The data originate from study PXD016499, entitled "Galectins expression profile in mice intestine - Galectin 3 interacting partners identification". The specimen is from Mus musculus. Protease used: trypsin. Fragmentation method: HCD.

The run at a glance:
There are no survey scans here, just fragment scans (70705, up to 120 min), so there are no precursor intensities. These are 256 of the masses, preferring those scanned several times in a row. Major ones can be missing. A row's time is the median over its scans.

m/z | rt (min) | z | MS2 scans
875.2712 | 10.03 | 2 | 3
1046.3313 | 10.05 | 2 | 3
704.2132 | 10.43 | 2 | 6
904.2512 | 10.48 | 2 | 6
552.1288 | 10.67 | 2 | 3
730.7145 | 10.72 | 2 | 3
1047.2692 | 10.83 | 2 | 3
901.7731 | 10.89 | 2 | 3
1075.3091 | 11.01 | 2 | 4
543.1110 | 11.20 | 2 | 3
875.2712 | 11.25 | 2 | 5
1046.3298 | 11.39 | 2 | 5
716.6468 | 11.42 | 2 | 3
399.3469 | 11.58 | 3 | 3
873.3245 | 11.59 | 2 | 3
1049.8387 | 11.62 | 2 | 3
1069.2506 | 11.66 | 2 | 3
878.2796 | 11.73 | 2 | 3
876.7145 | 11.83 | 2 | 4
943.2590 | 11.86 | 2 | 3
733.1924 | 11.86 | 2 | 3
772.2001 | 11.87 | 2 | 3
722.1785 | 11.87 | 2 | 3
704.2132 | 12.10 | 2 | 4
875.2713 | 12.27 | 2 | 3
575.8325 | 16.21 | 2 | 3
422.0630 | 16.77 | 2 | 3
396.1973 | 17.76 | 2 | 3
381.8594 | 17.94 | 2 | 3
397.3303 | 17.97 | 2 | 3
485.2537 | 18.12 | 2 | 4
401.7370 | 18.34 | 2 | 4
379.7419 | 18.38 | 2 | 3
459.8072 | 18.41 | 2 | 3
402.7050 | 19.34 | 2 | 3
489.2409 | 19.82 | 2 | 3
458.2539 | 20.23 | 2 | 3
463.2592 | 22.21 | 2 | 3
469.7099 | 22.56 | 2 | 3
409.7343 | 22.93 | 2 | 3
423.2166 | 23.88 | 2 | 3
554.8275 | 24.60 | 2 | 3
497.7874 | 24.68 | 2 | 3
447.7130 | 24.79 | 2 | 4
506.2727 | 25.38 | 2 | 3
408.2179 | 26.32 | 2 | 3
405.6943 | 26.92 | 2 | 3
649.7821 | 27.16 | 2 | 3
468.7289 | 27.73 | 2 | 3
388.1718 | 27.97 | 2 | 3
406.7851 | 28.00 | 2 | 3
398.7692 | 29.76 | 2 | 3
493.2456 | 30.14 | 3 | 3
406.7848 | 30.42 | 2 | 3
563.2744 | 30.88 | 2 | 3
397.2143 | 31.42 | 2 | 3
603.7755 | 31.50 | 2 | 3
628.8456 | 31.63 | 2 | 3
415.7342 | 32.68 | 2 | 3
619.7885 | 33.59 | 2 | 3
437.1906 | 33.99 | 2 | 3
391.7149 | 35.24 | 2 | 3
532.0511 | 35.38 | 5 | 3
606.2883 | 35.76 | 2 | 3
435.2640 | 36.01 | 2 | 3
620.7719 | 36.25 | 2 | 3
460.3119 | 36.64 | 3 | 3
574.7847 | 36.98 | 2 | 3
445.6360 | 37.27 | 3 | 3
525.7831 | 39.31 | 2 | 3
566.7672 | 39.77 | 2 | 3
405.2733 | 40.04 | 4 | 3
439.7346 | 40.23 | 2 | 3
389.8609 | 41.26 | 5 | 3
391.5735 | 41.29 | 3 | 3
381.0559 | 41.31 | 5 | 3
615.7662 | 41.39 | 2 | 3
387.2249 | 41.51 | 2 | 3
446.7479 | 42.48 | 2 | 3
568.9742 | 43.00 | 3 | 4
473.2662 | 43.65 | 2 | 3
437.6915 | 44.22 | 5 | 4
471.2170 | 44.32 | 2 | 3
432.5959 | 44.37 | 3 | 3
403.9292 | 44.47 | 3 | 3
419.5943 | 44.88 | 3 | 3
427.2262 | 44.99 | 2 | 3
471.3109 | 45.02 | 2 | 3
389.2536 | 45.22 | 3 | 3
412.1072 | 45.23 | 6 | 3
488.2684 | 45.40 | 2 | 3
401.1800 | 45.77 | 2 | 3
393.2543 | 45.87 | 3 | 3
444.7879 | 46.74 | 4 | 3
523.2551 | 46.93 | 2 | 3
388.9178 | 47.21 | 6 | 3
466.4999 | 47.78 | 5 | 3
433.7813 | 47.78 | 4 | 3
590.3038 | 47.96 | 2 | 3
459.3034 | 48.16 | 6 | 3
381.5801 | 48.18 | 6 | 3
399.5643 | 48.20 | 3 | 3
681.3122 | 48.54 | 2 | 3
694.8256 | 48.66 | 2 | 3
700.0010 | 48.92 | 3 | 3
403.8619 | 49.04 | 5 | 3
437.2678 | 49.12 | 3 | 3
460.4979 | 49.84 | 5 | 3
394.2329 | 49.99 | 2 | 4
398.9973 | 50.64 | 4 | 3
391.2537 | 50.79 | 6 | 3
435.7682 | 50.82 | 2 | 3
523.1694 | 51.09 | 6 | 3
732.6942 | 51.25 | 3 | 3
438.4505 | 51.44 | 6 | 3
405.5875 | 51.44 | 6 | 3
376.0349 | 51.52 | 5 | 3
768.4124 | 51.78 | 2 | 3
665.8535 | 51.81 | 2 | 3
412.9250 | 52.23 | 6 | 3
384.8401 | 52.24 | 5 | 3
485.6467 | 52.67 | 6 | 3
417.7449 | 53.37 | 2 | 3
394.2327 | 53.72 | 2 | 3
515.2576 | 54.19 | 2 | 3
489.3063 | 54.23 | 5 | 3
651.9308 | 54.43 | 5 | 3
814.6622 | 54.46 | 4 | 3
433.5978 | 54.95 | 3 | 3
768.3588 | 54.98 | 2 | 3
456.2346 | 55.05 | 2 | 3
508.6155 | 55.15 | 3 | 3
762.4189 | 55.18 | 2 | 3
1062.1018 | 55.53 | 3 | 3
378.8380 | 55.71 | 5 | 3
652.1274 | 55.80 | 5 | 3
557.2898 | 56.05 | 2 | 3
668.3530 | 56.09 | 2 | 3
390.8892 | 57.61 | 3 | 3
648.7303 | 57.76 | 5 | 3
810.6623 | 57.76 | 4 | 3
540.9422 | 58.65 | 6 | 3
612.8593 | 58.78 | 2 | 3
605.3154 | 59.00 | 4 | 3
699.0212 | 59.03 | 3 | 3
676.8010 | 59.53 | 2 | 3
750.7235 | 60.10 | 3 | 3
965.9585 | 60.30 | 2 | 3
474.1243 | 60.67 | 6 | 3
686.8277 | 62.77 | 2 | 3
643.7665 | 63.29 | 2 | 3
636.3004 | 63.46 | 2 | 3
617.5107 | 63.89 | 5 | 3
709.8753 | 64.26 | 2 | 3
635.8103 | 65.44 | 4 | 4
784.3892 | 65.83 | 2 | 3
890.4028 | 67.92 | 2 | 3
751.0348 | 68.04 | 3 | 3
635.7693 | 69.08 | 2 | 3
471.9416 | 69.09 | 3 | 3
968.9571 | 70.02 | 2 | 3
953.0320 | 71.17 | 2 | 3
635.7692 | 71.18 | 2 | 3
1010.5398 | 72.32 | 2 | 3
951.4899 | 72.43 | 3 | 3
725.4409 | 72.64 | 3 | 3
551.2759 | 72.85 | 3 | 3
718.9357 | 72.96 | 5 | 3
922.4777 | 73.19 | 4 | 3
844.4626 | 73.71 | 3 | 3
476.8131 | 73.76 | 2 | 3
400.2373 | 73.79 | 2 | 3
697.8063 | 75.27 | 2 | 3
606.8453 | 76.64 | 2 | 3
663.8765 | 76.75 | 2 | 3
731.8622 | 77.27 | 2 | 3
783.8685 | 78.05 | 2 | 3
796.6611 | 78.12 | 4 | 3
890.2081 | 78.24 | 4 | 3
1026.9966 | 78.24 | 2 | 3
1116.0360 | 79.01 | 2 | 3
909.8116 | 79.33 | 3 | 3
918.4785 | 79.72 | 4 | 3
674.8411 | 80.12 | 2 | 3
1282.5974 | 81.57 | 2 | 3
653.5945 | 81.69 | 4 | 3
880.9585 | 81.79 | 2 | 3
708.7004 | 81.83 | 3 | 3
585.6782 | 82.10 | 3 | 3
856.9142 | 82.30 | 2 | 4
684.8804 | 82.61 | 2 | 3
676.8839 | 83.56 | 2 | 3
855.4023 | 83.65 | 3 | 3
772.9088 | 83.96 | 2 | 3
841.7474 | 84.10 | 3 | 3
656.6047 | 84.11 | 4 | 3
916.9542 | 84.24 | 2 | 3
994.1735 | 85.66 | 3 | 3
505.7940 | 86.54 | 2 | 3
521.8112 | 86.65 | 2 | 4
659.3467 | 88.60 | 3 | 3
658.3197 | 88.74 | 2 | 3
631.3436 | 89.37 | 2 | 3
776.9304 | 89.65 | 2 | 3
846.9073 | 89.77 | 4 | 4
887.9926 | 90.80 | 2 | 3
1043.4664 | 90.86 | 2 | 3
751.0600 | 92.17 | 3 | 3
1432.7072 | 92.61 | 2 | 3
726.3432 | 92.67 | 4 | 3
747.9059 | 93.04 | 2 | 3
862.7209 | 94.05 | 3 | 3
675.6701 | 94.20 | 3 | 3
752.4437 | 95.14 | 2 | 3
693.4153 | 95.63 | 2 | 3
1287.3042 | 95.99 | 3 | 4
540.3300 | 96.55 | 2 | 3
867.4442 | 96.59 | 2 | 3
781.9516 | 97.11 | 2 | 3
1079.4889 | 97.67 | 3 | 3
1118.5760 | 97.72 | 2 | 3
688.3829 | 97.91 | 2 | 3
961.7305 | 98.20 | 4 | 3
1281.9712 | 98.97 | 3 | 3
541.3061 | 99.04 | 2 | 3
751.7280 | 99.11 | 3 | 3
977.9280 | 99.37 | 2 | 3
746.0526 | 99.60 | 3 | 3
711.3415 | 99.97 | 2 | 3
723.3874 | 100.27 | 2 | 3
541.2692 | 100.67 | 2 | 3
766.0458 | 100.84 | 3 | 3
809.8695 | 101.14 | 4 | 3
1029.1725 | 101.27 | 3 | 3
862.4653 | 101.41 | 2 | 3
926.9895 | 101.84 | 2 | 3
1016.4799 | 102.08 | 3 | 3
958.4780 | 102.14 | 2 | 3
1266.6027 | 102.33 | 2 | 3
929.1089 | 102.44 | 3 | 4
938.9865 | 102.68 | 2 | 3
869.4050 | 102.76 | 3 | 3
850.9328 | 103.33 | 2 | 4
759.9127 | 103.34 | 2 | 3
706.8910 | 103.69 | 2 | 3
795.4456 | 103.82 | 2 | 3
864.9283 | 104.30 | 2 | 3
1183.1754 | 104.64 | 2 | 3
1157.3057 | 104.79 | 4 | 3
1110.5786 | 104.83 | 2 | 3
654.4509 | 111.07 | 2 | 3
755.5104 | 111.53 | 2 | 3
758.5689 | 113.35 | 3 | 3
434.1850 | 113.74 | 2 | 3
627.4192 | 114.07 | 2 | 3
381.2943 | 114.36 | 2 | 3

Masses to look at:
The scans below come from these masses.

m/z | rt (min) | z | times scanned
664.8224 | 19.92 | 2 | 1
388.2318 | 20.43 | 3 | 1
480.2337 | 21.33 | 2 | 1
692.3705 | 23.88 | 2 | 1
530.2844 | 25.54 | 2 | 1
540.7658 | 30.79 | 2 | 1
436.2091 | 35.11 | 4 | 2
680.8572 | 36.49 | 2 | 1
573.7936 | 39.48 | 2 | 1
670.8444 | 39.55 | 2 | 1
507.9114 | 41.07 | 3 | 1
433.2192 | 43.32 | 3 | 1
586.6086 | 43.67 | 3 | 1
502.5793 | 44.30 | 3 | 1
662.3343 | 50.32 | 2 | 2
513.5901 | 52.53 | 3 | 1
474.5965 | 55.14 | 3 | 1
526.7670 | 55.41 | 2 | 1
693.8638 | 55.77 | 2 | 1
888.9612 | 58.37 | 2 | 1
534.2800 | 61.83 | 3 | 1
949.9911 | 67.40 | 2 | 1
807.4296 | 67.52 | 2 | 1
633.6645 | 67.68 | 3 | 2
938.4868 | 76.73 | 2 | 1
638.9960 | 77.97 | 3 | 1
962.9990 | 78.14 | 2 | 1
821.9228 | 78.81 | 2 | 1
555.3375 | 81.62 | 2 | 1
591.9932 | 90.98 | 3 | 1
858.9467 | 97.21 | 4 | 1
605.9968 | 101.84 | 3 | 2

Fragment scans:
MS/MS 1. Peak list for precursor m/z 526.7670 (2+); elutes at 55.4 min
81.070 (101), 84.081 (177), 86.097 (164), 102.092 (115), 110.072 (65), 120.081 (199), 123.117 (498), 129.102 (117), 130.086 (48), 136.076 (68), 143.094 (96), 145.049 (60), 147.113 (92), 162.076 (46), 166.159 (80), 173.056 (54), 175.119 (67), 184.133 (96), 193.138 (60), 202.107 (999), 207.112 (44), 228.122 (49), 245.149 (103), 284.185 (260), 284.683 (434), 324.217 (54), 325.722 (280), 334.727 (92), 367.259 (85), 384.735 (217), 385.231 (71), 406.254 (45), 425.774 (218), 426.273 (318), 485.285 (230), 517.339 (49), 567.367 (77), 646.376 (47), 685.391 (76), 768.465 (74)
Fragment matches: 147.113: y1+ +K | 517.339: y5+ | 646.376: y6+ +E | 173.056: b2+ +DG | 129.102: y1-H2O+ | 130.086: y1-NH3+ | 84.081: imm(K-NH3) | 86.097: imm(L/I) | 120.081: imm(F)
Plausible peptides: {"DGSFEGLTVK": "90%"}

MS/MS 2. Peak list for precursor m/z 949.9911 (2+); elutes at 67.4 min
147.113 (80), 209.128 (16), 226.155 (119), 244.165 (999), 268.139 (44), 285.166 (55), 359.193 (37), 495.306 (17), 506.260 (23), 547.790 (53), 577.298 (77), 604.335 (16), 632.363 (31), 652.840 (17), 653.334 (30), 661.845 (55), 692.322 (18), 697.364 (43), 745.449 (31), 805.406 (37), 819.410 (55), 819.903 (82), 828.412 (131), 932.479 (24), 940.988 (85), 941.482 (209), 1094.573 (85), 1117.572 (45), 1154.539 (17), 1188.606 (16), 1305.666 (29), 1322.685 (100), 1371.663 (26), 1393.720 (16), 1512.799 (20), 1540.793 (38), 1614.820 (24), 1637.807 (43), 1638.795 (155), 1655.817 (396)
Fragment matches: 147.113: y1+ +K | 244.165: y2+ +P | 359.193: y3+ +D | 506.260: y4+ +F | 577.298: y5+ +A | 692.322: y6+ +D | 805.406: y7+ +I | 1154.539: y10+ +SFD | 1614.820: y14+ | 285.166: b2+ +QR | 495.306: b4+ +PI | 632.363: b5+ +H | 745.449: b6+ +L | 1094.573: b9+ +SFD | 547.790: b9++ | 604.335: b10++ +I | 1322.685: b11+ +D | 661.845: b11++ | 1393.720: b12+ +A | 697.364: b12++ | 1540.793: b13+ +F | 1655.817: b14+ +D | 828.412: b14++ | 226.155: y2-H2O+ | 268.139: b2-NH3+ | 1305.666: b11-NH3+ | 652.840: b11-H2O++ | 653.334: b11-NH3++ | 1637.807: b14-H2O+ | 1638.795: b14-NH3+ | 819.410: b14-H2O++ | 819.903: b14-NH3++ | 1512.799: a13+ | 940.988: precursor-H2O++ | 941.482: precursor-NH3++
Plausible peptides: {"QRPIHLSFDIDAFDPK": "99%"}

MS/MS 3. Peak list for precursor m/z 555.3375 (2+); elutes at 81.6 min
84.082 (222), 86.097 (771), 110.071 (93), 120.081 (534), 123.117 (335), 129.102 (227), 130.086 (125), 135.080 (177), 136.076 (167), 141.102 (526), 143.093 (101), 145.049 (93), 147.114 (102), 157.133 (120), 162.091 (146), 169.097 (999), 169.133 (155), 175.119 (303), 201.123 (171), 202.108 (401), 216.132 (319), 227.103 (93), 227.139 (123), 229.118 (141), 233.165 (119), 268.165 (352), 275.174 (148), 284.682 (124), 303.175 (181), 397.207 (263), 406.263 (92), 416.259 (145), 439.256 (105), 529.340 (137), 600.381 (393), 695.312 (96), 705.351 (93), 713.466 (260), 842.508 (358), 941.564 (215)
Fragment matches: 175.119: y1+ +R | 303.175: y3+ +GA | 416.259: y4+ +L | 529.340: y5+ +L | 600.381: y6+ +A | 713.466: y7+ +L | 842.508: y8+ +E | 941.564: y9+ +V | 169.097: b2+ +[+26.0157]-AA | 268.165: b3+ +V | 397.207: b4+ +E | 141.102: a2+ | 201.123: internal VE-CO | 229.118: internal VE | 86.097: imm(L/I)
Plausible peptides: {"[+26.0157]-AAVELALLGAR": "85%", "none of these": "15%"}

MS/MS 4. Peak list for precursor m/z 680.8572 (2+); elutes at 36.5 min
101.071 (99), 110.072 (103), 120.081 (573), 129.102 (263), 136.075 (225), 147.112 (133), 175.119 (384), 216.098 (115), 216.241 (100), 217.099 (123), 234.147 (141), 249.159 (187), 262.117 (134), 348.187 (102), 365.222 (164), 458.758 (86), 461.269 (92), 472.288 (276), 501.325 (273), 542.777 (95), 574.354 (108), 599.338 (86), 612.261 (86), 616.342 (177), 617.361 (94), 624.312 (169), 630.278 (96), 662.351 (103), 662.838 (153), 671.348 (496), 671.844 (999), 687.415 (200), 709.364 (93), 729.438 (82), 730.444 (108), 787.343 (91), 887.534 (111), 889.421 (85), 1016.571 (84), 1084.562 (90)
Fragment matches: 147.112: y1+ +K | 234.147: y2+ +S | 348.187: y3+ +N | 461.269: y4+ +L | 574.354: y5+ +L | 1084.562: y9+ | 542.777: y9++ | 624.312: y10++ +Y | 787.343: b6+ | 129.102: y1-H2O+ | 249.159: a2+ | 671.844: precursor-H2O++ | 110.072: imm(H) | 136.075: imm(Y)
Plausible peptides: {"IYNC[+57.0215]HVLLNSK": "99%"}

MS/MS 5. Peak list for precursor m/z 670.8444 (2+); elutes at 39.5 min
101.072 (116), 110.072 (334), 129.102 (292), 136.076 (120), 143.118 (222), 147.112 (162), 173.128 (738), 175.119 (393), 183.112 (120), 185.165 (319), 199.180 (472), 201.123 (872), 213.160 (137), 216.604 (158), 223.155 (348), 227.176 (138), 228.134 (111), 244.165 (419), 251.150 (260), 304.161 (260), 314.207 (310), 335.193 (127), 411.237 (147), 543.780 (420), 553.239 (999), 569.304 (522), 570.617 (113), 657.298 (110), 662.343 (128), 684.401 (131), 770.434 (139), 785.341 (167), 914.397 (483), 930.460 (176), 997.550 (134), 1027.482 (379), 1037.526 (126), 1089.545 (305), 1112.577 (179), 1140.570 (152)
Fragment matches: 175.119: y1+ +R | 304.161: y2+ +E | 930.460: y8+ | 543.780: y9++ +R | 411.237: b3+ +[+26.0157]-IDR | 1037.526: b9+
Plausible peptides: {"[+26.0157]-IDRPEAISEER": "30%", "TVLLYTC[+57.0215]QSQK": "15%", "none of these": "55%"}
More than one sequence is compatible with the scan.

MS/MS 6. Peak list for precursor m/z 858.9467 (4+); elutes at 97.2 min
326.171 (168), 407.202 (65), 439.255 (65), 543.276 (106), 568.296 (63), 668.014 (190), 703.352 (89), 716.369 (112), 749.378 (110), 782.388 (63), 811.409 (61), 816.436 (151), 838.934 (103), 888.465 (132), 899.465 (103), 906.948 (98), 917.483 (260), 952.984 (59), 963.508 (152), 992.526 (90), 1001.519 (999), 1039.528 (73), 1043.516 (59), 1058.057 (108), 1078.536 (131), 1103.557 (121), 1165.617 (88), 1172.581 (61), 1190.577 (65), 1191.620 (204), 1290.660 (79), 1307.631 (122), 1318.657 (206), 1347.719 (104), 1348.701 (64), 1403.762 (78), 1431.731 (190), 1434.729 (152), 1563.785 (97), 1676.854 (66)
Fragment matches: 749.378: y6+ | 963.508: y8+ +TL | 1078.536: y9+ +D | 1191.620: y10+ +L | 1347.719: y12+ +GV | 1434.729: y13+ +S | 1563.785: y14+ +E | 782.388: y14++ | 1676.854: y15+ +L | 838.934: y15++ | 888.465: y16++ +V | 952.984: y17++ +E | 1001.519: y18++ +P | 668.014: y18+++ | 1058.057: y19++ +L | 1165.617: y21++ +SQ | 407.202: b3+ +SYR | 703.352: b6+ +PAQ | 816.436: b7+ +L | 917.483: b8+ +T | 1103.557: b9+ +W | 1190.577: b10+ +S | 1318.657: b11+ +Q | 1431.731: b12+ +L | 716.369: b12++ | 1043.516: b18++ | 992.526: y18-H2O++ | 899.465: b8-H2O+ | 543.276: b9-H2O++ | 1172.581: b10-H2O+ | 1290.660: a11+ | 326.171: internal PEV | 439.255: internal LPEV | 568.296: internal PEVLE
Plausible peptides: {"SYRPAQLTWSQLPEVLESGVLDTLSTEERK": "99%"}

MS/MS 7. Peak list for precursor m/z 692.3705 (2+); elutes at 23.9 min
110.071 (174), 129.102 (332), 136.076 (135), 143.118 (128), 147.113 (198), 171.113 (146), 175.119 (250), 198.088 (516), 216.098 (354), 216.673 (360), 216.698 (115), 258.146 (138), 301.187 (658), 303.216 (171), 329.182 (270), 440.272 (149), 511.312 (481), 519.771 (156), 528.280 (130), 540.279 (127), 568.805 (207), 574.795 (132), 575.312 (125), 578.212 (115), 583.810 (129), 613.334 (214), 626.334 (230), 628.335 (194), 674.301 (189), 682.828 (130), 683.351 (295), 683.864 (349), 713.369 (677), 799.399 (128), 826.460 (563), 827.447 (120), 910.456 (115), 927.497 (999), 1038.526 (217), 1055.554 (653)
Fragment matches: 147.113: y1+ +K | 303.216: y2+ +R | 440.272: y3+ +H | 511.312: y4+ +A | 626.334: y5+ +D | 713.369: y6+ +S | 826.460: y7+ +L | 927.497: y8+ +T | 1055.554: y9+ +Q | 528.280: y9++ | 613.334: y11++ +GL | 216.098: b3+ +ASG | 329.182: b4+ +L | 129.102: y1-H2O+ | 910.456: y8-NH3+ | 1038.526: y9-NH3+ | 519.771: y9-NH3++ | 198.088: b3-H2O+ | 540.279: b6-H2O+ | 301.187: a4+ | 683.864: precursor-NH3++ | 143.118: internal GL-CO | 171.113: internal GL | 258.146: internal SGL | 110.071: imm(H)
Plausible peptides: {"ASGLQTLSDAHRK": "99%"}

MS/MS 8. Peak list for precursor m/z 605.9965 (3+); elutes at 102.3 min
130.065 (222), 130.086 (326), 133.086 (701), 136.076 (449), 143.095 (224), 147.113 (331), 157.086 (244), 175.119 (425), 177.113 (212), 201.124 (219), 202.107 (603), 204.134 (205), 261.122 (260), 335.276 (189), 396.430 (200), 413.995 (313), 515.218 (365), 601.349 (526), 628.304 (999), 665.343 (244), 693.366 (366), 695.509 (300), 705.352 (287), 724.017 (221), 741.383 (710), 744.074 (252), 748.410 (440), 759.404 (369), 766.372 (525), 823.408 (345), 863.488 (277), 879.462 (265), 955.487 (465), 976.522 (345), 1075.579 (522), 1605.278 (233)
Fragment matches: 147.113: y1+ +K | 204.134: y3++ +LF | 601.349: y5+ +HG | 748.410: y6+ +F | 976.522: y8+ +DI | 1075.579: y9+ +V | 157.086: b2++ +[+42.0106]-RN | 515.218: b4+ +DS | 628.304: b5+ +I | 741.383: b6+ +I | 955.487: b8+ +VD | 705.352: b12++ | 130.086: y1-NH3+ | 201.124: internal SI
Plausible peptides: {"[+42.0106]-RNDSIIVDIFHGLFK": "80%", "none of these": "20%"}

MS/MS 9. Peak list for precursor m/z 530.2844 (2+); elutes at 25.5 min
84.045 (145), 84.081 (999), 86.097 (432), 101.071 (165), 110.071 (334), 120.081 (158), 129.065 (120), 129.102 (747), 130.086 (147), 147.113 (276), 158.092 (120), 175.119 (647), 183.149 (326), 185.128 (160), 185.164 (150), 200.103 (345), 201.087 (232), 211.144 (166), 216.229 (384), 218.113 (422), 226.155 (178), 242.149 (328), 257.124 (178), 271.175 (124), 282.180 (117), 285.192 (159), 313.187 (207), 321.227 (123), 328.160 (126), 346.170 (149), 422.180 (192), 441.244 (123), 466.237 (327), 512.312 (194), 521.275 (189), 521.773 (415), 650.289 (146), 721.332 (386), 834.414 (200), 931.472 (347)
Fragment matches: 175.119: y1+ +R | 422.180: y3+ +C[+57.0215]S | 650.289: y5+ +LD | 721.332: y6+ +A | 834.414: y7+ +L | 931.472: y8+ +P | 466.237: y8++ | 226.155: b2+ +KP | 158.092: y1-NH3+ | 321.227: b3-H2O+ | 521.275: precursor-H2O++ | 521.773: precursor-NH3++ | 282.180: internal PLA | 84.081: imm(K-NH3) | 86.097: imm(L/I)
Plausible peptides: {"KPLALDC[+57.0215]SR": "99%"}

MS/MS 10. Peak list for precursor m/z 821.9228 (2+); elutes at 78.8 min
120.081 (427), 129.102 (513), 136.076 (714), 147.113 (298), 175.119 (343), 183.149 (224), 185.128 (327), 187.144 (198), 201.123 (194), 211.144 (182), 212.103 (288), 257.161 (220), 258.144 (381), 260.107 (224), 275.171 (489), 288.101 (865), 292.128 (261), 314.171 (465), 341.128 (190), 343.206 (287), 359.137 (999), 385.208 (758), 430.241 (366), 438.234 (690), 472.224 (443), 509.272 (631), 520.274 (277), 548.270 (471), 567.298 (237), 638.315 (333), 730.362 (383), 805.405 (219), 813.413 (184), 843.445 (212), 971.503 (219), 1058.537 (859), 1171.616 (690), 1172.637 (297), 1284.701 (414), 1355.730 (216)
Fragment matches: 175.119: y1+ +R | 343.206: y3+ +PA | 430.241: y4+ +S | 567.298: y5+ +H | 730.362: y6+ +Y | 843.445: y7+ +L | 971.503: y8+ +Q | 1058.537: y9+ +S | 1171.616: y10+ +L | 1284.701: y11+ +L | 1355.730: y12+ +A | 288.101: b2+ +[+26.0157]-NM[+15.9949] | 359.137: b3+ +A | 472.224: b4+ +L | 341.128: b3-H2O+ | 260.107: a2+ | 813.413: precursor-NH3++ | 185.128: internal AL | 201.123: internal LS | 136.076: imm(Y)
Plausible peptides: {"[+26.0157]-NM[+15.9949]ALLSQLYHSPAR": "90%"}

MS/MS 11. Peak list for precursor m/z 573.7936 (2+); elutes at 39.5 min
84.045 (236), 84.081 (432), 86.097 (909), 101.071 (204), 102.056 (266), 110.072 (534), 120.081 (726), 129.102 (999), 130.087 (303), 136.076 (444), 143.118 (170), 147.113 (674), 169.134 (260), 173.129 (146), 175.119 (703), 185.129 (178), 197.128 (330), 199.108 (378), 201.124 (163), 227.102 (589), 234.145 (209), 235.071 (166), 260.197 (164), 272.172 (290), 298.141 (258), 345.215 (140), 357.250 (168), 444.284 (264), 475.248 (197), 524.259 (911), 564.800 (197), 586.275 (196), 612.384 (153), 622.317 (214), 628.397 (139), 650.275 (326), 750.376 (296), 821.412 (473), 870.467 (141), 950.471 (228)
Fragment matches: 147.113: y1+ +K | 475.248: y5+ | 622.317: y6+ +F | 750.376: y8+ +GA | 821.412: y9+ +A | 524.259: y11++ +PE | 197.128: b2+ +VP | 129.102: y1-H2O+ | 130.087: y1-NH3+ | 169.134: a2+ | 298.141: internal PEA | 84.045: imm(E-H2O) | 84.081: imm(K-NH3) | 102.056: imm(E) | 120.081: imm(F)
Plausible peptides: {"VPEAGAFGAAEK": "99%"}

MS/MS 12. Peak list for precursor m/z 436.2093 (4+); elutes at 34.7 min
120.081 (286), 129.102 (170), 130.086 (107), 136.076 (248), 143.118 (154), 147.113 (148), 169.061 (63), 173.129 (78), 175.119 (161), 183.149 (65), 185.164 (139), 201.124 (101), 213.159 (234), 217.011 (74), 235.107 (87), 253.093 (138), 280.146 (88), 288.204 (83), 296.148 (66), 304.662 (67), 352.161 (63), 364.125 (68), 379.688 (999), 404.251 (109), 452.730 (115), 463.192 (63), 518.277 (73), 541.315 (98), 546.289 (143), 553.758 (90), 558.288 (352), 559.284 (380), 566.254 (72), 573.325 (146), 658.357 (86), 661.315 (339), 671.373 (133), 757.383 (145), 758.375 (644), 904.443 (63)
Fragment matches: 147.113: y1+ +K | 404.251: y4+ +GSL | 541.315: y5+ +H | 757.383: y7+ +SE | 904.443: y8+ +F | 452.730: y8++ | 553.758: y10++ +SD | 129.102: y1-H2O+ | 130.086: y1-NH3+ | 169.061: b2-NH3+ | 120.081: imm(F)
Plausible peptides: {"GQDHVVSDFSEHGSLK": "90%"}

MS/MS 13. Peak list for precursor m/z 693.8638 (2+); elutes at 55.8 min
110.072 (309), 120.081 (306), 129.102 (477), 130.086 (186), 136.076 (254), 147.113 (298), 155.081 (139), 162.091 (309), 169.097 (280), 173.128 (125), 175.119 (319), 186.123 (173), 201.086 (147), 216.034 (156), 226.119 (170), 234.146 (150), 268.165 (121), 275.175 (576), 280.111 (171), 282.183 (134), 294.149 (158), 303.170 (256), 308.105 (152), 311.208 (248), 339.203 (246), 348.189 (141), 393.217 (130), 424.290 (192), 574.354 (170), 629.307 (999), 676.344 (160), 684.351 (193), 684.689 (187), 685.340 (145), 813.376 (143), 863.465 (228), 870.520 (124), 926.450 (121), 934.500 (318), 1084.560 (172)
Compared with scan 4, the neutral mass is about 26.01 Da heavier. Shared peaks include that scan's y1+, y2+, y3+, y5+ and y9+.
Fragment matches: 147.113: y1+ +K | 234.146: y2+ +S | 348.189: y3+ +N | 574.354: y5+ +LL | 1084.560: y9+ | 303.170: b2+ +[+26.0157]-IY | 813.376: b6+ | 926.450: b7+ +L | 129.102: y1-H2O+ | 130.086: y1-NH3+ | 275.175: a2+ | 685.340: precursor-NH3++ | 110.072: imm(H) | 136.076: imm(Y)
Plausible peptides: {"[+26.0157]-IYNC[+57.0215]HVLLNSK": "85%", "none of these": "15%"}

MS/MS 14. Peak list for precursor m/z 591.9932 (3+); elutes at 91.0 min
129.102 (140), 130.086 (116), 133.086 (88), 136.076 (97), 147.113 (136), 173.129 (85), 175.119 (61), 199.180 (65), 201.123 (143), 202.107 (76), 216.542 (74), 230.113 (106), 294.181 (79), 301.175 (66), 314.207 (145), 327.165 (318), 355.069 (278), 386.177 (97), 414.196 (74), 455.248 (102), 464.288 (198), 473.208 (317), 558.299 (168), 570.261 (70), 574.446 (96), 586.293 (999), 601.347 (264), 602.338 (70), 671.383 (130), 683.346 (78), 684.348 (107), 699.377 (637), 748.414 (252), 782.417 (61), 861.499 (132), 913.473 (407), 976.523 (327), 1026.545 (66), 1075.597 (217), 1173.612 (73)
Fragment matches: 147.113: y1+ +K | 294.181: y2+ +F | 464.288: y4+ +GL | 601.347: y5+ +H | 301.175: y5++ | 748.414: y6+ +F | 861.499: y7+ +I | 976.523: y8+ +D | 1075.597: y9+ +V | 386.177: b3+ +RND | 473.208: b4+ +S | 586.293: b5+ +I | 699.377: b6+ +I | 913.473: b8+ +VD | 1026.545: b9+ +I | 1173.612: b10+ +F | 684.348: b12++ +HG | 129.102: y1-H2O+ | 130.086: y1-NH3+ | 558.299: a5+ | 671.383: a6+ | 173.129: internal SI-CO | 201.123: internal SI | 314.207: internal SII
Plausible peptides: {"RNDSIIVDIFHGLFK": "99%"}

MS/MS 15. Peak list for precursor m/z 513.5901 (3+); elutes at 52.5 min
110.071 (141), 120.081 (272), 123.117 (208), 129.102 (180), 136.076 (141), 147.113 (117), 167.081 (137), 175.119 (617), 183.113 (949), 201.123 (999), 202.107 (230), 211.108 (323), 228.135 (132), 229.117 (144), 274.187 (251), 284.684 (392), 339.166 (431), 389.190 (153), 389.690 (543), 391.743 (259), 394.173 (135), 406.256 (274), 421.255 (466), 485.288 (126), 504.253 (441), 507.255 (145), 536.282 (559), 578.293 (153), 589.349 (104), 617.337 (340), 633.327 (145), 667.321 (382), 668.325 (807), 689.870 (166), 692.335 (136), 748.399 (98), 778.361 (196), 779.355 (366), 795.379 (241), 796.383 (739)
Fragment matches: 175.119: y1+ +R | 504.253: y4+ +NSQ | 617.337: y5+ +I | 394.173: b3+ +[+42.0106]-VDH | 507.255: b4+ +L | 578.293: b5+ +A | 692.335: b6+ +N | 229.117: a2+ | 110.071: imm(H)
Plausible peptides: {"[+42.0106]-VDHLANTEINSQR": "99%"}

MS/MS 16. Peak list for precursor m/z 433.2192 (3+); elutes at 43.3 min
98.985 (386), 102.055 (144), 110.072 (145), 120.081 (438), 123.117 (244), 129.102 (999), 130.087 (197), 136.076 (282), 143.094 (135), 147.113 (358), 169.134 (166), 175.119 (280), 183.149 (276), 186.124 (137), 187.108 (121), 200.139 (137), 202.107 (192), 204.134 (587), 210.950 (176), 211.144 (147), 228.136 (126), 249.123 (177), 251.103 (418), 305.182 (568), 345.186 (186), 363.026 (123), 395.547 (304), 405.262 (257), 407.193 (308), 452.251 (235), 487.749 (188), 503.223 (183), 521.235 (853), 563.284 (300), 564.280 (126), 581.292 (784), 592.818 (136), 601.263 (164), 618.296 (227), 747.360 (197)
Fragment matches: 147.113: y1+ +K | 204.134: y2+ +G | 305.182: y3+ +T | 452.251: y4+ +F | 581.292: y5+ +E | 407.193: b3+ +DYK | 521.235: b4+ +N | 129.102: y1-H2O+ | 130.087: y1-NH3+ | 186.124: y2-H2O+ | 187.108: y2-NH3+ | 563.284: y5-H2O+ | 503.223: b4-H2O+ | 601.263: b5-NH3+ | 251.103: a2+ | 249.123: internal FT | 102.055: imm(E) | 120.081: imm(F) | 136.076: imm(Y)
Plausible peptides: {"DYKNPVEFTGK": "99%"}

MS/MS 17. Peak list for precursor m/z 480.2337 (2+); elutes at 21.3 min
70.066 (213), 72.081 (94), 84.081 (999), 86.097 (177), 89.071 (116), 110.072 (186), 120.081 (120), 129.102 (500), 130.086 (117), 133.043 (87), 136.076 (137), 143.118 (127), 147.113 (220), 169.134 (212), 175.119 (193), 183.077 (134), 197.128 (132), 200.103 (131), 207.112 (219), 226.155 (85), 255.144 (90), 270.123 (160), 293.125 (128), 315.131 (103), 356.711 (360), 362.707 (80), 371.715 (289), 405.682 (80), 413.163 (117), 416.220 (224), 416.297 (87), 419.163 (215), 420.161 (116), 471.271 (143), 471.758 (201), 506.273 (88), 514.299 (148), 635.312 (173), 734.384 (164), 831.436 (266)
Fragment matches: 147.113: y1+ +K | 514.299: y5+ | 200.103: b2+ +AQ | 315.131: b3+ +D | 129.102: y1-H2O+ | 130.086: y1-NH3+ | 183.077: b2-NH3+ | 70.066: imm(P) | 84.081: imm(K-NH3)
Plausible peptides: {"AQDMPAQAK": "90%"}
Looks chimeric with: KPVEYAPR (2+), giving 175.119: y1+ | 226.155: b2+ | 506.273: y4+ | 635.312: y5+ | 734.384: y6+ | 831.436: y7+

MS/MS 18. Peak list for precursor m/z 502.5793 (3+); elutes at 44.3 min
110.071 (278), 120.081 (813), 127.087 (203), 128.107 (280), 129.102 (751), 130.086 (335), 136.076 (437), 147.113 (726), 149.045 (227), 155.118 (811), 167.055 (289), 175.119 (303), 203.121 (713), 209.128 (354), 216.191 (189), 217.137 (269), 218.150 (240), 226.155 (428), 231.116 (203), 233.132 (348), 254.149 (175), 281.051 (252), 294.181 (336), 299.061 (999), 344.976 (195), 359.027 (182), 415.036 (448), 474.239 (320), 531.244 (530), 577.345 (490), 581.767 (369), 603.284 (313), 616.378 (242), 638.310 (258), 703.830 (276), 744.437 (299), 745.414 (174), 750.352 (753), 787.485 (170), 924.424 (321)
Fragment matches: 147.113: y1+ +K | 294.181: y2+ +F | 924.424: y7+ | 531.244: y8++ +H | 581.767: y9++ +T | 638.310: y10++ +I | 703.830: y11++ +M | 231.116: b2+ +VM | 129.102: y1-H2O+ | 130.086: y1-NH3+ | 203.121: a2+ | 110.071: imm(H) | 120.081: imm(F)
Plausible peptides: {"VMITHC[+57.0215]NLNEFK": "99%"}

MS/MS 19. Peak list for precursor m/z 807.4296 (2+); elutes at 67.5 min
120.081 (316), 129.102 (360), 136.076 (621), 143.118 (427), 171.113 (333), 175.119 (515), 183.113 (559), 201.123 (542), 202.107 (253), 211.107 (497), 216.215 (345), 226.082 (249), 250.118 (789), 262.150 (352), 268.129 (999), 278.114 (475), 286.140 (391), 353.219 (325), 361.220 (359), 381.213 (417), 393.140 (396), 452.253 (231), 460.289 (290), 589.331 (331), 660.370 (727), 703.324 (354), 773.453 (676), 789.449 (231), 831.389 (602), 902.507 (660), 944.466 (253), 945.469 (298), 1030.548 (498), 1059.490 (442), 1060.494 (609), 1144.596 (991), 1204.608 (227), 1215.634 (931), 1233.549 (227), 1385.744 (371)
Fragment matches: 1215.634: y10+ | 1385.744: y12+ +GI | 286.140: b3+ +VEG | 129.102: y1-H2O+ | 773.453: y7-H2O+ | 211.107: b2-H2O+ | 268.129: b3-H2O+ | 381.213: b4-H2O+ | 201.123: a2+
Plausible peptides: {"VEGIHTWVHASHIK": "40%", "none of these": "60%"}

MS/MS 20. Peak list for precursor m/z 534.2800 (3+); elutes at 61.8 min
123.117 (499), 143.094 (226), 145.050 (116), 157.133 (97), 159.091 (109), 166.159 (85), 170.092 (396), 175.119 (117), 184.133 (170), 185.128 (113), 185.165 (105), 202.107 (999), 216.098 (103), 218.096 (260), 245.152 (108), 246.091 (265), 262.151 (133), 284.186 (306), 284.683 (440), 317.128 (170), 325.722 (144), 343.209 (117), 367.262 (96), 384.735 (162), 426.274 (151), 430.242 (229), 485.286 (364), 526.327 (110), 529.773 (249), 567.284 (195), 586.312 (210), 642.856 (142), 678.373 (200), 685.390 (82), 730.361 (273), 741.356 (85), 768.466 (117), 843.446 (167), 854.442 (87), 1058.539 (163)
Against scan 10, this peptide measures about 42.01 Da lighter. Recurring here: scan 10's y1+, y3+, y4+, y6+, y7+ and y9+. Shifted by that mass: that scan's b2+ to 246.091, b3+ to 317.128.
Fragment matches: 175.119: y1+ +R | 343.209: y3+ +PA | 430.242: y4+ +S | 730.361: y6+ +YH | 843.446: y7+ +L | 1058.539: y9+ +SQ | 529.773: y9++ | 586.312: y10++ +L | 642.856: y11++ +L | 678.373: y12++ +A | 246.091: b2+ +NM | 317.128: b3+ +A | 741.356: b7-NH3+ | 854.442: b8-NH3+ | 218.096: a2+
Plausible peptides: {"NMALLSQLYHSPAR": "99%"}

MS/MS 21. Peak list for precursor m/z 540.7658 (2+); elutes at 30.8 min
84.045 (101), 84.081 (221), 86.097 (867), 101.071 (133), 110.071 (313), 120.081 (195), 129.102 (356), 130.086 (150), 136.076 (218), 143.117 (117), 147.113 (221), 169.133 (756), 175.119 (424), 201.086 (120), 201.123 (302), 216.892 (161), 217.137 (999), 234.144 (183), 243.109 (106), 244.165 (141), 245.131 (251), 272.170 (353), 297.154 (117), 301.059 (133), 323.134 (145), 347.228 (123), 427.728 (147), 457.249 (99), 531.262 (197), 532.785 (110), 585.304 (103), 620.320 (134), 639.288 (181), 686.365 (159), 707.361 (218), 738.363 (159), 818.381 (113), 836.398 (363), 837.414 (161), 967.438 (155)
Fragment matches: 147.113: y1+ +K | 234.144: y2+ +S | 347.228: y3+ +L | 620.320: y6+ +GSE | 707.361: y7+ +S | 836.398: y8+ +E | 967.438: y9+ +M | 245.131: b2+ +IM | 129.102: y1-H2O+ | 130.086: y1-NH3+ | 818.381: y8-H2O+ | 217.137: a2+ | 84.045: imm(E-H2O) | 84.081: imm(K-NH3) | 86.097: imm(L/I)
Plausible peptides: {"IMESGSELSK": "99%"}

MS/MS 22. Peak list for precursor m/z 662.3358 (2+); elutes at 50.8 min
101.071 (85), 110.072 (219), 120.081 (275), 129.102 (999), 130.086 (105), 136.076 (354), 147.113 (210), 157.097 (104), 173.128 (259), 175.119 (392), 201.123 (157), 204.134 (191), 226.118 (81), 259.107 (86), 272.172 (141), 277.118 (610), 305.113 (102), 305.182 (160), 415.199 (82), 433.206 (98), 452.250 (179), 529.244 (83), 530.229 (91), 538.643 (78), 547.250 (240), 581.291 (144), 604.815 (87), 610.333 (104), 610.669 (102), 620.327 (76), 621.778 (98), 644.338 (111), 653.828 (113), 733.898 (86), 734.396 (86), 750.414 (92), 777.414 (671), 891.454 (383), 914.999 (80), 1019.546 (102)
Compared with scan 16, the neutral mass is about 26.02 Da heavier. Recurring here: that scan's y1+, y2+, y3+, y4+ and y5+. Moved by the same mass: that scan's b3+ to 433.206, b4+ to 547.250.
Fragment matches: 147.113: y1+ +K | 204.134: y2+ +G | 305.182: y3+ +T | 452.250: y4+ +F | 581.291: y5+ +E | 777.414: y7+ +PV | 891.454: y8+ +N | 1019.546: y9+ +K | 305.113: b2+ +[+26.0157]-DY | 433.206: b3+ +K | 547.250: b4+ +N | 129.102: y1-H2O+ | 130.086: y1-NH3+ | 415.199: b3-H2O+ | 529.244: b4-H2O+ | 530.229: b4-NH3+ | 277.118: a2+ | 120.081: imm(F) | 136.076: imm(Y)
Plausible peptides: {"[+26.0157]-DYKNPVEFTGK": "75%", "none of these": "25%"}

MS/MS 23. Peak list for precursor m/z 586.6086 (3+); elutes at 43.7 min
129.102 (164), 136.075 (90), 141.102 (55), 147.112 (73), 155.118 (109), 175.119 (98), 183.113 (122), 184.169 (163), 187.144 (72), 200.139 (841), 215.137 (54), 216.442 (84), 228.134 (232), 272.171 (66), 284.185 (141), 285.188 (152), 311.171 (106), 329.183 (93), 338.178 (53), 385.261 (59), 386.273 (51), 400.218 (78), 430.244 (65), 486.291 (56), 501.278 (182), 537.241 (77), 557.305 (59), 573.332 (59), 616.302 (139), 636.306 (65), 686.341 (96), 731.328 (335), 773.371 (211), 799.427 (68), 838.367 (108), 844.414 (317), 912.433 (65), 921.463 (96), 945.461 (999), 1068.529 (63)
Fragment matches: 147.112: y1+ +K | 557.305: y5+ | 686.341: y6+ +E | 773.371: y7+ +S | 537.241: b5+ | 636.306: b6+ +V | 838.367: b8+ +SD | 129.102: y1-H2O+
Plausible peptides: {"GQDHVVSDFSEH[+15.9949]GSLK": "35%", "none of these": "65%"}

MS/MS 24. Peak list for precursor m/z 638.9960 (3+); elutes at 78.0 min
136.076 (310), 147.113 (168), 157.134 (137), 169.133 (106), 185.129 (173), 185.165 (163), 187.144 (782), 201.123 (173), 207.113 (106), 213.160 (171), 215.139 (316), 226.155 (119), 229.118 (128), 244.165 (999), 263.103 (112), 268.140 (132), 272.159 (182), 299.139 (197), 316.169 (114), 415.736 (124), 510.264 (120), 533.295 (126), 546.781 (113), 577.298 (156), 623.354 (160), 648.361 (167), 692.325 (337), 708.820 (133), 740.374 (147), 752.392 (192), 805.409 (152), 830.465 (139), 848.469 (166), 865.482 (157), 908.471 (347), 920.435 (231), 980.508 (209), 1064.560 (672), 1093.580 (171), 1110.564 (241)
Against scan 2, the neutral mass is about 16.00 Da heavier. The peaks in common include scan 2's y1+, y2+, y5+, y6+ and y7+. Shifted by that mass: that scan's b5+ to 648.361, b9+ to 1110.564.
Fragment matches: 147.113: y1+ +K | 244.165: y2+ +P | 577.298: y5+ +AFD | 692.325: y6+ +D | 805.409: y7+ +I | 920.435: y8+ +D | 648.361: b5+ | 848.469: b7+ +LS | 1110.564: b9+ +FD | 226.155: y2-H2O+ | 268.140: b2-NH3+ | 316.169: b5-NH3++ | 830.465: b7-H2O+ | 415.736: b7-H2O++ | 546.781: b9-H2O++
Plausible peptides: {"QRPIH[+15.9949]LSFDIDAFDPK": "65%", "QRP[+15.9949]IHLSFDIDAFDPK": "10%", "none of these": "25%"}
Too few site-determining ions to place the modification firmly.

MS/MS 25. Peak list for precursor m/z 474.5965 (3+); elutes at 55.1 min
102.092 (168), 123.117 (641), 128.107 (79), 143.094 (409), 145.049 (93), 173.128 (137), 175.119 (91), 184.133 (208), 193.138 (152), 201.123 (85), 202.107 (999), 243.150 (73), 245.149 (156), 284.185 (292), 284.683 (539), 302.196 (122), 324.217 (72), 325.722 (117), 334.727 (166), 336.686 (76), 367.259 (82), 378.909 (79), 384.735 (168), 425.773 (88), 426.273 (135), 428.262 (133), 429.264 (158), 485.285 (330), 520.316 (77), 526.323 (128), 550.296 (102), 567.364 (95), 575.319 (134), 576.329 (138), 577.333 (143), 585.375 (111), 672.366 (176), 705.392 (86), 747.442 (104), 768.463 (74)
Fragment matches: 175.119: y1+ +R | 575.319: y5+ | 672.366: y6+ +P | 336.686: y6++ | 550.296: b5+
Plausible peptides: {"HALLDVTPSAIER": "90%"}

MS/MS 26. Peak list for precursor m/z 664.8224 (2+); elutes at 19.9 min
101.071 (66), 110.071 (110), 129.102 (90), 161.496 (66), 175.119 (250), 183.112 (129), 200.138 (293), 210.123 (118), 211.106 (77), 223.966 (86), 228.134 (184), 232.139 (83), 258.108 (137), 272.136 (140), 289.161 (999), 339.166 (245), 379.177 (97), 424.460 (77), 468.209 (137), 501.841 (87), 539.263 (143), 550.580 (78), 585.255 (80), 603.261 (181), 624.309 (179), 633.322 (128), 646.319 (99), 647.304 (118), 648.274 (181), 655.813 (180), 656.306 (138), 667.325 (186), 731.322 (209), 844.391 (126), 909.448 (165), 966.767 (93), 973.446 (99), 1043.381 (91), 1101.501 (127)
Fragment matches: 175.119: y1+ +R | 232.139: y2+ +G | 379.177: y3+ +M[+15.9949] | 603.261: y5+ +SH | 731.322: y6+ +Q | 844.391: y7+ +I | 973.446: y8+ +E | 1101.501: y9+ +Q | 228.134: b2+ +QV | 539.263: y5-CH4SO+ | 585.255: y5-H2O+ | 667.325: y6-CH4SO+ | 909.448: y8-CH4SO+ | 210.123: b2-H2O+ | 211.106: b2-NH3+ | 339.166: b3-NH3+ | 468.209: b4-NH3+ | 101.071: a1+ | 200.138: a2+ | 655.813: precursor-H2O++ | 656.306: precursor-NH3++ | 258.108: internal QE | 110.071: imm(H)
Plausible peptides: {"QVQEIQSHM[+15.9949]GR": "99%"}

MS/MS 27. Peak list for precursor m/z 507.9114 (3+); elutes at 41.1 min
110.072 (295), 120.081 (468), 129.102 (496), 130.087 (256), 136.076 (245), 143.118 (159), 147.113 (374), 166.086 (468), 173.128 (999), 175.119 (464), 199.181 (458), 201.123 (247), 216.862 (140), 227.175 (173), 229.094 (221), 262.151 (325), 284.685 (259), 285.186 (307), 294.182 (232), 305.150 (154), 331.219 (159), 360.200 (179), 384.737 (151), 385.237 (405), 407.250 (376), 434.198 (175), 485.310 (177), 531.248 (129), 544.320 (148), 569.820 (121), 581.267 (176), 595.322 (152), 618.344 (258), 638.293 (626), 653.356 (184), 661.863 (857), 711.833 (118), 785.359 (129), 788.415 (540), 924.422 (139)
Compared with scan 18, the neutral mass is about 16.00 Da heavier. Shared peaks include that scan's y1+, y2+, y7+ and y8++. Moved by the same mass, divided by the ion's charge: scan 18's y11++ to 711.833.
Fragment matches: 147.113: y1+ +K | 294.182: y2+ +F | 924.422: y7+ | 531.248: y8++ +H | 711.833: y11++ +M[+15.9949]IT | 360.200: b3+ +VM[+15.9949]I | 129.102: y1-H2O+ | 130.087: y1-NH3+ | 110.072: imm(H) | 120.081: imm(F)
Plausible peptides: {"VM[+15.9949]ITHC[+57.0215]NLNEFK": "99%"}
Looks chimeric with: GGNFGFGDSR (2+), giving 175.119: y1+ | 229.094: b3+ | 262.151: y2+ | 434.198: y4+ | 581.267: y5+ | 638.293: y6+ | 785.359: y7+

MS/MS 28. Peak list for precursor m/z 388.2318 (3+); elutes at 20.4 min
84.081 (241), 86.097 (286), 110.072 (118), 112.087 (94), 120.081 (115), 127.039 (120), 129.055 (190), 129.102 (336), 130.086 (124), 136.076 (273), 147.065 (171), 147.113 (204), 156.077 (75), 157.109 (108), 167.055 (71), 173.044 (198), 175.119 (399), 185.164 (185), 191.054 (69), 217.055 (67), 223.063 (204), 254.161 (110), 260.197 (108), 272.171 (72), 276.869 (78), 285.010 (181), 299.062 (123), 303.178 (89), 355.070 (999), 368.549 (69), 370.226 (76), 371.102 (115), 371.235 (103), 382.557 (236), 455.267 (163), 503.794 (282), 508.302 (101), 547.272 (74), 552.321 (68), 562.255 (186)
Fragment matches: 175.119: y1+ +R | 272.171: y2+ +P | 455.267: y8++ | 503.794: y9++ +P | 254.161: b2+ +RP | 157.109: y1-H2O+ | 508.302: y4-NH3+ | 382.557: precursor-NH3+++ | 86.097: imm(L/I) | 112.087: imm(R-NH3)
Plausible peptides: {"RPPLSSPRPR": "90%"}

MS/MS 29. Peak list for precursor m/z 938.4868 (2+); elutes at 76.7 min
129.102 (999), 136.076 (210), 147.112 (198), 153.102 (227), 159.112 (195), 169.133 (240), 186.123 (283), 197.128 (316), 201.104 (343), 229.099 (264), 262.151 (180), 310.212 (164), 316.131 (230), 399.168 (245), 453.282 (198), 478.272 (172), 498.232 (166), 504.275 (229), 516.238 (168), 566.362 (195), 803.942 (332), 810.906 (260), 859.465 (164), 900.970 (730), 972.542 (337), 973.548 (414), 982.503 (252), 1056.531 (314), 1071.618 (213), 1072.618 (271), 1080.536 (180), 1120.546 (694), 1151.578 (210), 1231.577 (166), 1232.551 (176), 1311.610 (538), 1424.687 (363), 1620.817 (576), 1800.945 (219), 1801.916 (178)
Fragment matches: -
Plausible peptides: none found

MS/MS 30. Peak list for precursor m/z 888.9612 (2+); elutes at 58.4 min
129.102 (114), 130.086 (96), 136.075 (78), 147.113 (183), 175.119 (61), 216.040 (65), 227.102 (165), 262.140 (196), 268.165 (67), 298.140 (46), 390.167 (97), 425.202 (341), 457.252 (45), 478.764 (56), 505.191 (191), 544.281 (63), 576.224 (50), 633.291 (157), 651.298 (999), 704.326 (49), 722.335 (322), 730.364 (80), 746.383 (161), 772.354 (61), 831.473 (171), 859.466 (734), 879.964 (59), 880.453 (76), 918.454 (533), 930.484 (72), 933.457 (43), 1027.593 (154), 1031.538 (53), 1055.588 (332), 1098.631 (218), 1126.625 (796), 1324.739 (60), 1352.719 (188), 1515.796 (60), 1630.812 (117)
Fragment matches: 147.113: y1+ +K | 262.140: y2+ +D | 425.202: y3+ +Y | 651.298: y5+ +PE | 722.335: y6+ +A | 918.454: y8+ +PV | 1031.538: y9+ +I | 746.383: b6+ | 859.466: b7+ +I | 478.764: b8++ +P | 1055.588: b9+ +V | 1126.625: b10+ +A | 1352.719: b12+ +PE | 1515.796: b13+ +Y | 1630.812: b14+ +D | 129.102: y1-H2O+ | 130.086: y1-NH3+ | 704.326: y6-H2O+ | 831.473: a7+ | 1027.593: a9+ | 1098.631: a10+ | 879.964: precursor-H2O++ | 880.453: precursor-NH3++ | 227.102: internal PE | 268.165: internal PVA | 298.140: internal APE | 390.167: internal PEY | 505.191: internal PEYD | 136.075: imm(Y)
Plausible peptides: {"FAREEIIPVAPEYDK": "99%"}

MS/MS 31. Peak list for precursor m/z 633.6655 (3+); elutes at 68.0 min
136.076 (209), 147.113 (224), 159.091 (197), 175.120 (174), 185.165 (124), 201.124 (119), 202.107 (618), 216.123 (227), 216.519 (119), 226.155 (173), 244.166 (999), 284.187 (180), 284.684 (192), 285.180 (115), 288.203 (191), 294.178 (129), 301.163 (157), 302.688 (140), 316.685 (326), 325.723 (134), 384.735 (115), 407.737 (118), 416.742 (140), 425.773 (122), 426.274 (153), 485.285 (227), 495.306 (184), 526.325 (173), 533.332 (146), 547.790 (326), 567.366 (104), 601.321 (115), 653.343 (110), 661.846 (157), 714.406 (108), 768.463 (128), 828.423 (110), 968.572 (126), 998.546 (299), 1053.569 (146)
The same neutral mass as scan 2, in a different charge state. The peaks in common include that scan's b4+, b9++, b11++, y1+ and y2+.
Fragment matches: 147.113: y1+ +K | 244.166: y2+ +P | 495.306: b4+ | 316.685: b5++ +H | 416.742: b7++ +LS | 547.790: b9++ +FD | 661.846: b11++ +ID | 226.155: y2-H2O+ | 407.737: b7-H2O++
Plausible peptides: {"QRPIHLSFDIDAFDPK": "90%"}

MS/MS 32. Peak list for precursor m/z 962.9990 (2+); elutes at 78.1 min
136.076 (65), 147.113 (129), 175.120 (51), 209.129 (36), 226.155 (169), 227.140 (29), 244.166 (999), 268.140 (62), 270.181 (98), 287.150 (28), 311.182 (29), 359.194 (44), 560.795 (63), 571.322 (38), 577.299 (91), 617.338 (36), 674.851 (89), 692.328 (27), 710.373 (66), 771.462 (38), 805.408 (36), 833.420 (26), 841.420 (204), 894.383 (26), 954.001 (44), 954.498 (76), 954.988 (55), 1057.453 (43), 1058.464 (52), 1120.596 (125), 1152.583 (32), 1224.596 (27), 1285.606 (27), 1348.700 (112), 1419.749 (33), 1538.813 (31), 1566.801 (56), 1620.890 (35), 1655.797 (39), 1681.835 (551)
Compared with scan 31, the neutral mass is about 26.01 Da heavier. Shared peaks include that scan's y1+ and y2+. Shifted by that mass, divided by the ion's charge: that scan's b9++ to 560.795, b11++ to 674.851.
Fragment matches: 147.113: y1+ +K | 244.166: y2+ +P | 359.194: y3+ +D | 577.299: y5+ +AF | 692.328: y6+ +D | 805.408: y7+ +I | 311.182: b2+ +[+26.0157]-QR | 771.462: b6+ | 1120.596: b9+ +SFD | 560.795: b9++ | 617.338: b10++ +I | 1348.700: b11+ +D | 674.851: b11++ | 1419.749: b12+ +A | 710.373: b12++ | 1566.801: b13+ +F | 1681.835: b14+ +D | 841.420: b14++ | 226.155: y2-H2O+ | 227.140: y2-NH3+ | 1538.813: a13+ | 954.001: precursor-H2O++ | 954.498: precursor-H2O++ M+1
Plausible peptides: {"[+26.0157]-QRPIHLSFDIDAFDPK": "85%", "none of these": "15%"}

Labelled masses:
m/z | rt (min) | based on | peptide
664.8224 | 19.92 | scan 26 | QVQEIQSHM[+15.9949]GR
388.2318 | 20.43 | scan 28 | RPPLSSPRPR
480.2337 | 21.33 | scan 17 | AQDMPAQAK
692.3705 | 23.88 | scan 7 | ASGLQTLSDAHRK
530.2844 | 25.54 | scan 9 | KPLALDC[+57.0215]SR
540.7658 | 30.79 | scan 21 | IMESGSELSK
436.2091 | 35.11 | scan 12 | GQDHVVSDFSEHGSLK
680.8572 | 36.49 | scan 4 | IYNC[+57.0215]HVLLNSK
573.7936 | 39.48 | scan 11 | VPEAGAFGAAEK
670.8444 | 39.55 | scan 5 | [+26.0157]-IDRPEAISEER (only a guess)
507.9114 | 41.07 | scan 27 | VM[+15.9949]ITHC[+57.0215]NLNEFK
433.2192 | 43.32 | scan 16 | DYKNPVEFTGK
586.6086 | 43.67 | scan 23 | GQDHVVSDFSEH[+15.9949]GSLK (only a guess)
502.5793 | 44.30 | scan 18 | VMITHC[+57.0215]NLNEFK
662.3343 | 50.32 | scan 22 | [+26.0157]-DYKNPVEFTGK (uncertain)
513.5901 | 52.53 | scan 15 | [+42.0106]-VDHLANTEINSQR
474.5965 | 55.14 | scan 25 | HALLDVTPSAIER
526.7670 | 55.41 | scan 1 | DGSFEGLTVK
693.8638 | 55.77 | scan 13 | [+26.0157]-IYNC[+57.0215]HVLLNSK
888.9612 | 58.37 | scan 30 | FAREEIIPVAPEYDK
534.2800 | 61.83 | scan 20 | NMALLSQLYHSPAR
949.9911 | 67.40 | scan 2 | QRPIHLSFDIDAFDPK
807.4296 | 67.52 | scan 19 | VEGIHTWVHASHIK (only a guess)
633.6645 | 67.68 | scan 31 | QRPIHLSFDIDAFDPK
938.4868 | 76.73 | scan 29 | unknown
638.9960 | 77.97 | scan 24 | QRPIH[+15.9949]LSFDIDAFDPK (uncertain)
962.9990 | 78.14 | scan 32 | [+26.0157]-QRPIHLSFDIDAFDPK
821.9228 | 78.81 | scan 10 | [+26.0157]-NM[+15.9949]ALLSQLYHSPAR
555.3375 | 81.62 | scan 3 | [+26.0157]-AAVELALLGAR
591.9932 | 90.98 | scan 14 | RNDSIIVDIFHGLFK
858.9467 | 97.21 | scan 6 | SYRPAQLTWSQLPEVLESGVLDTLSTEERK
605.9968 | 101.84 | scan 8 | [+42.0106]-RNDSIIVDIFHGLFK (uncertain)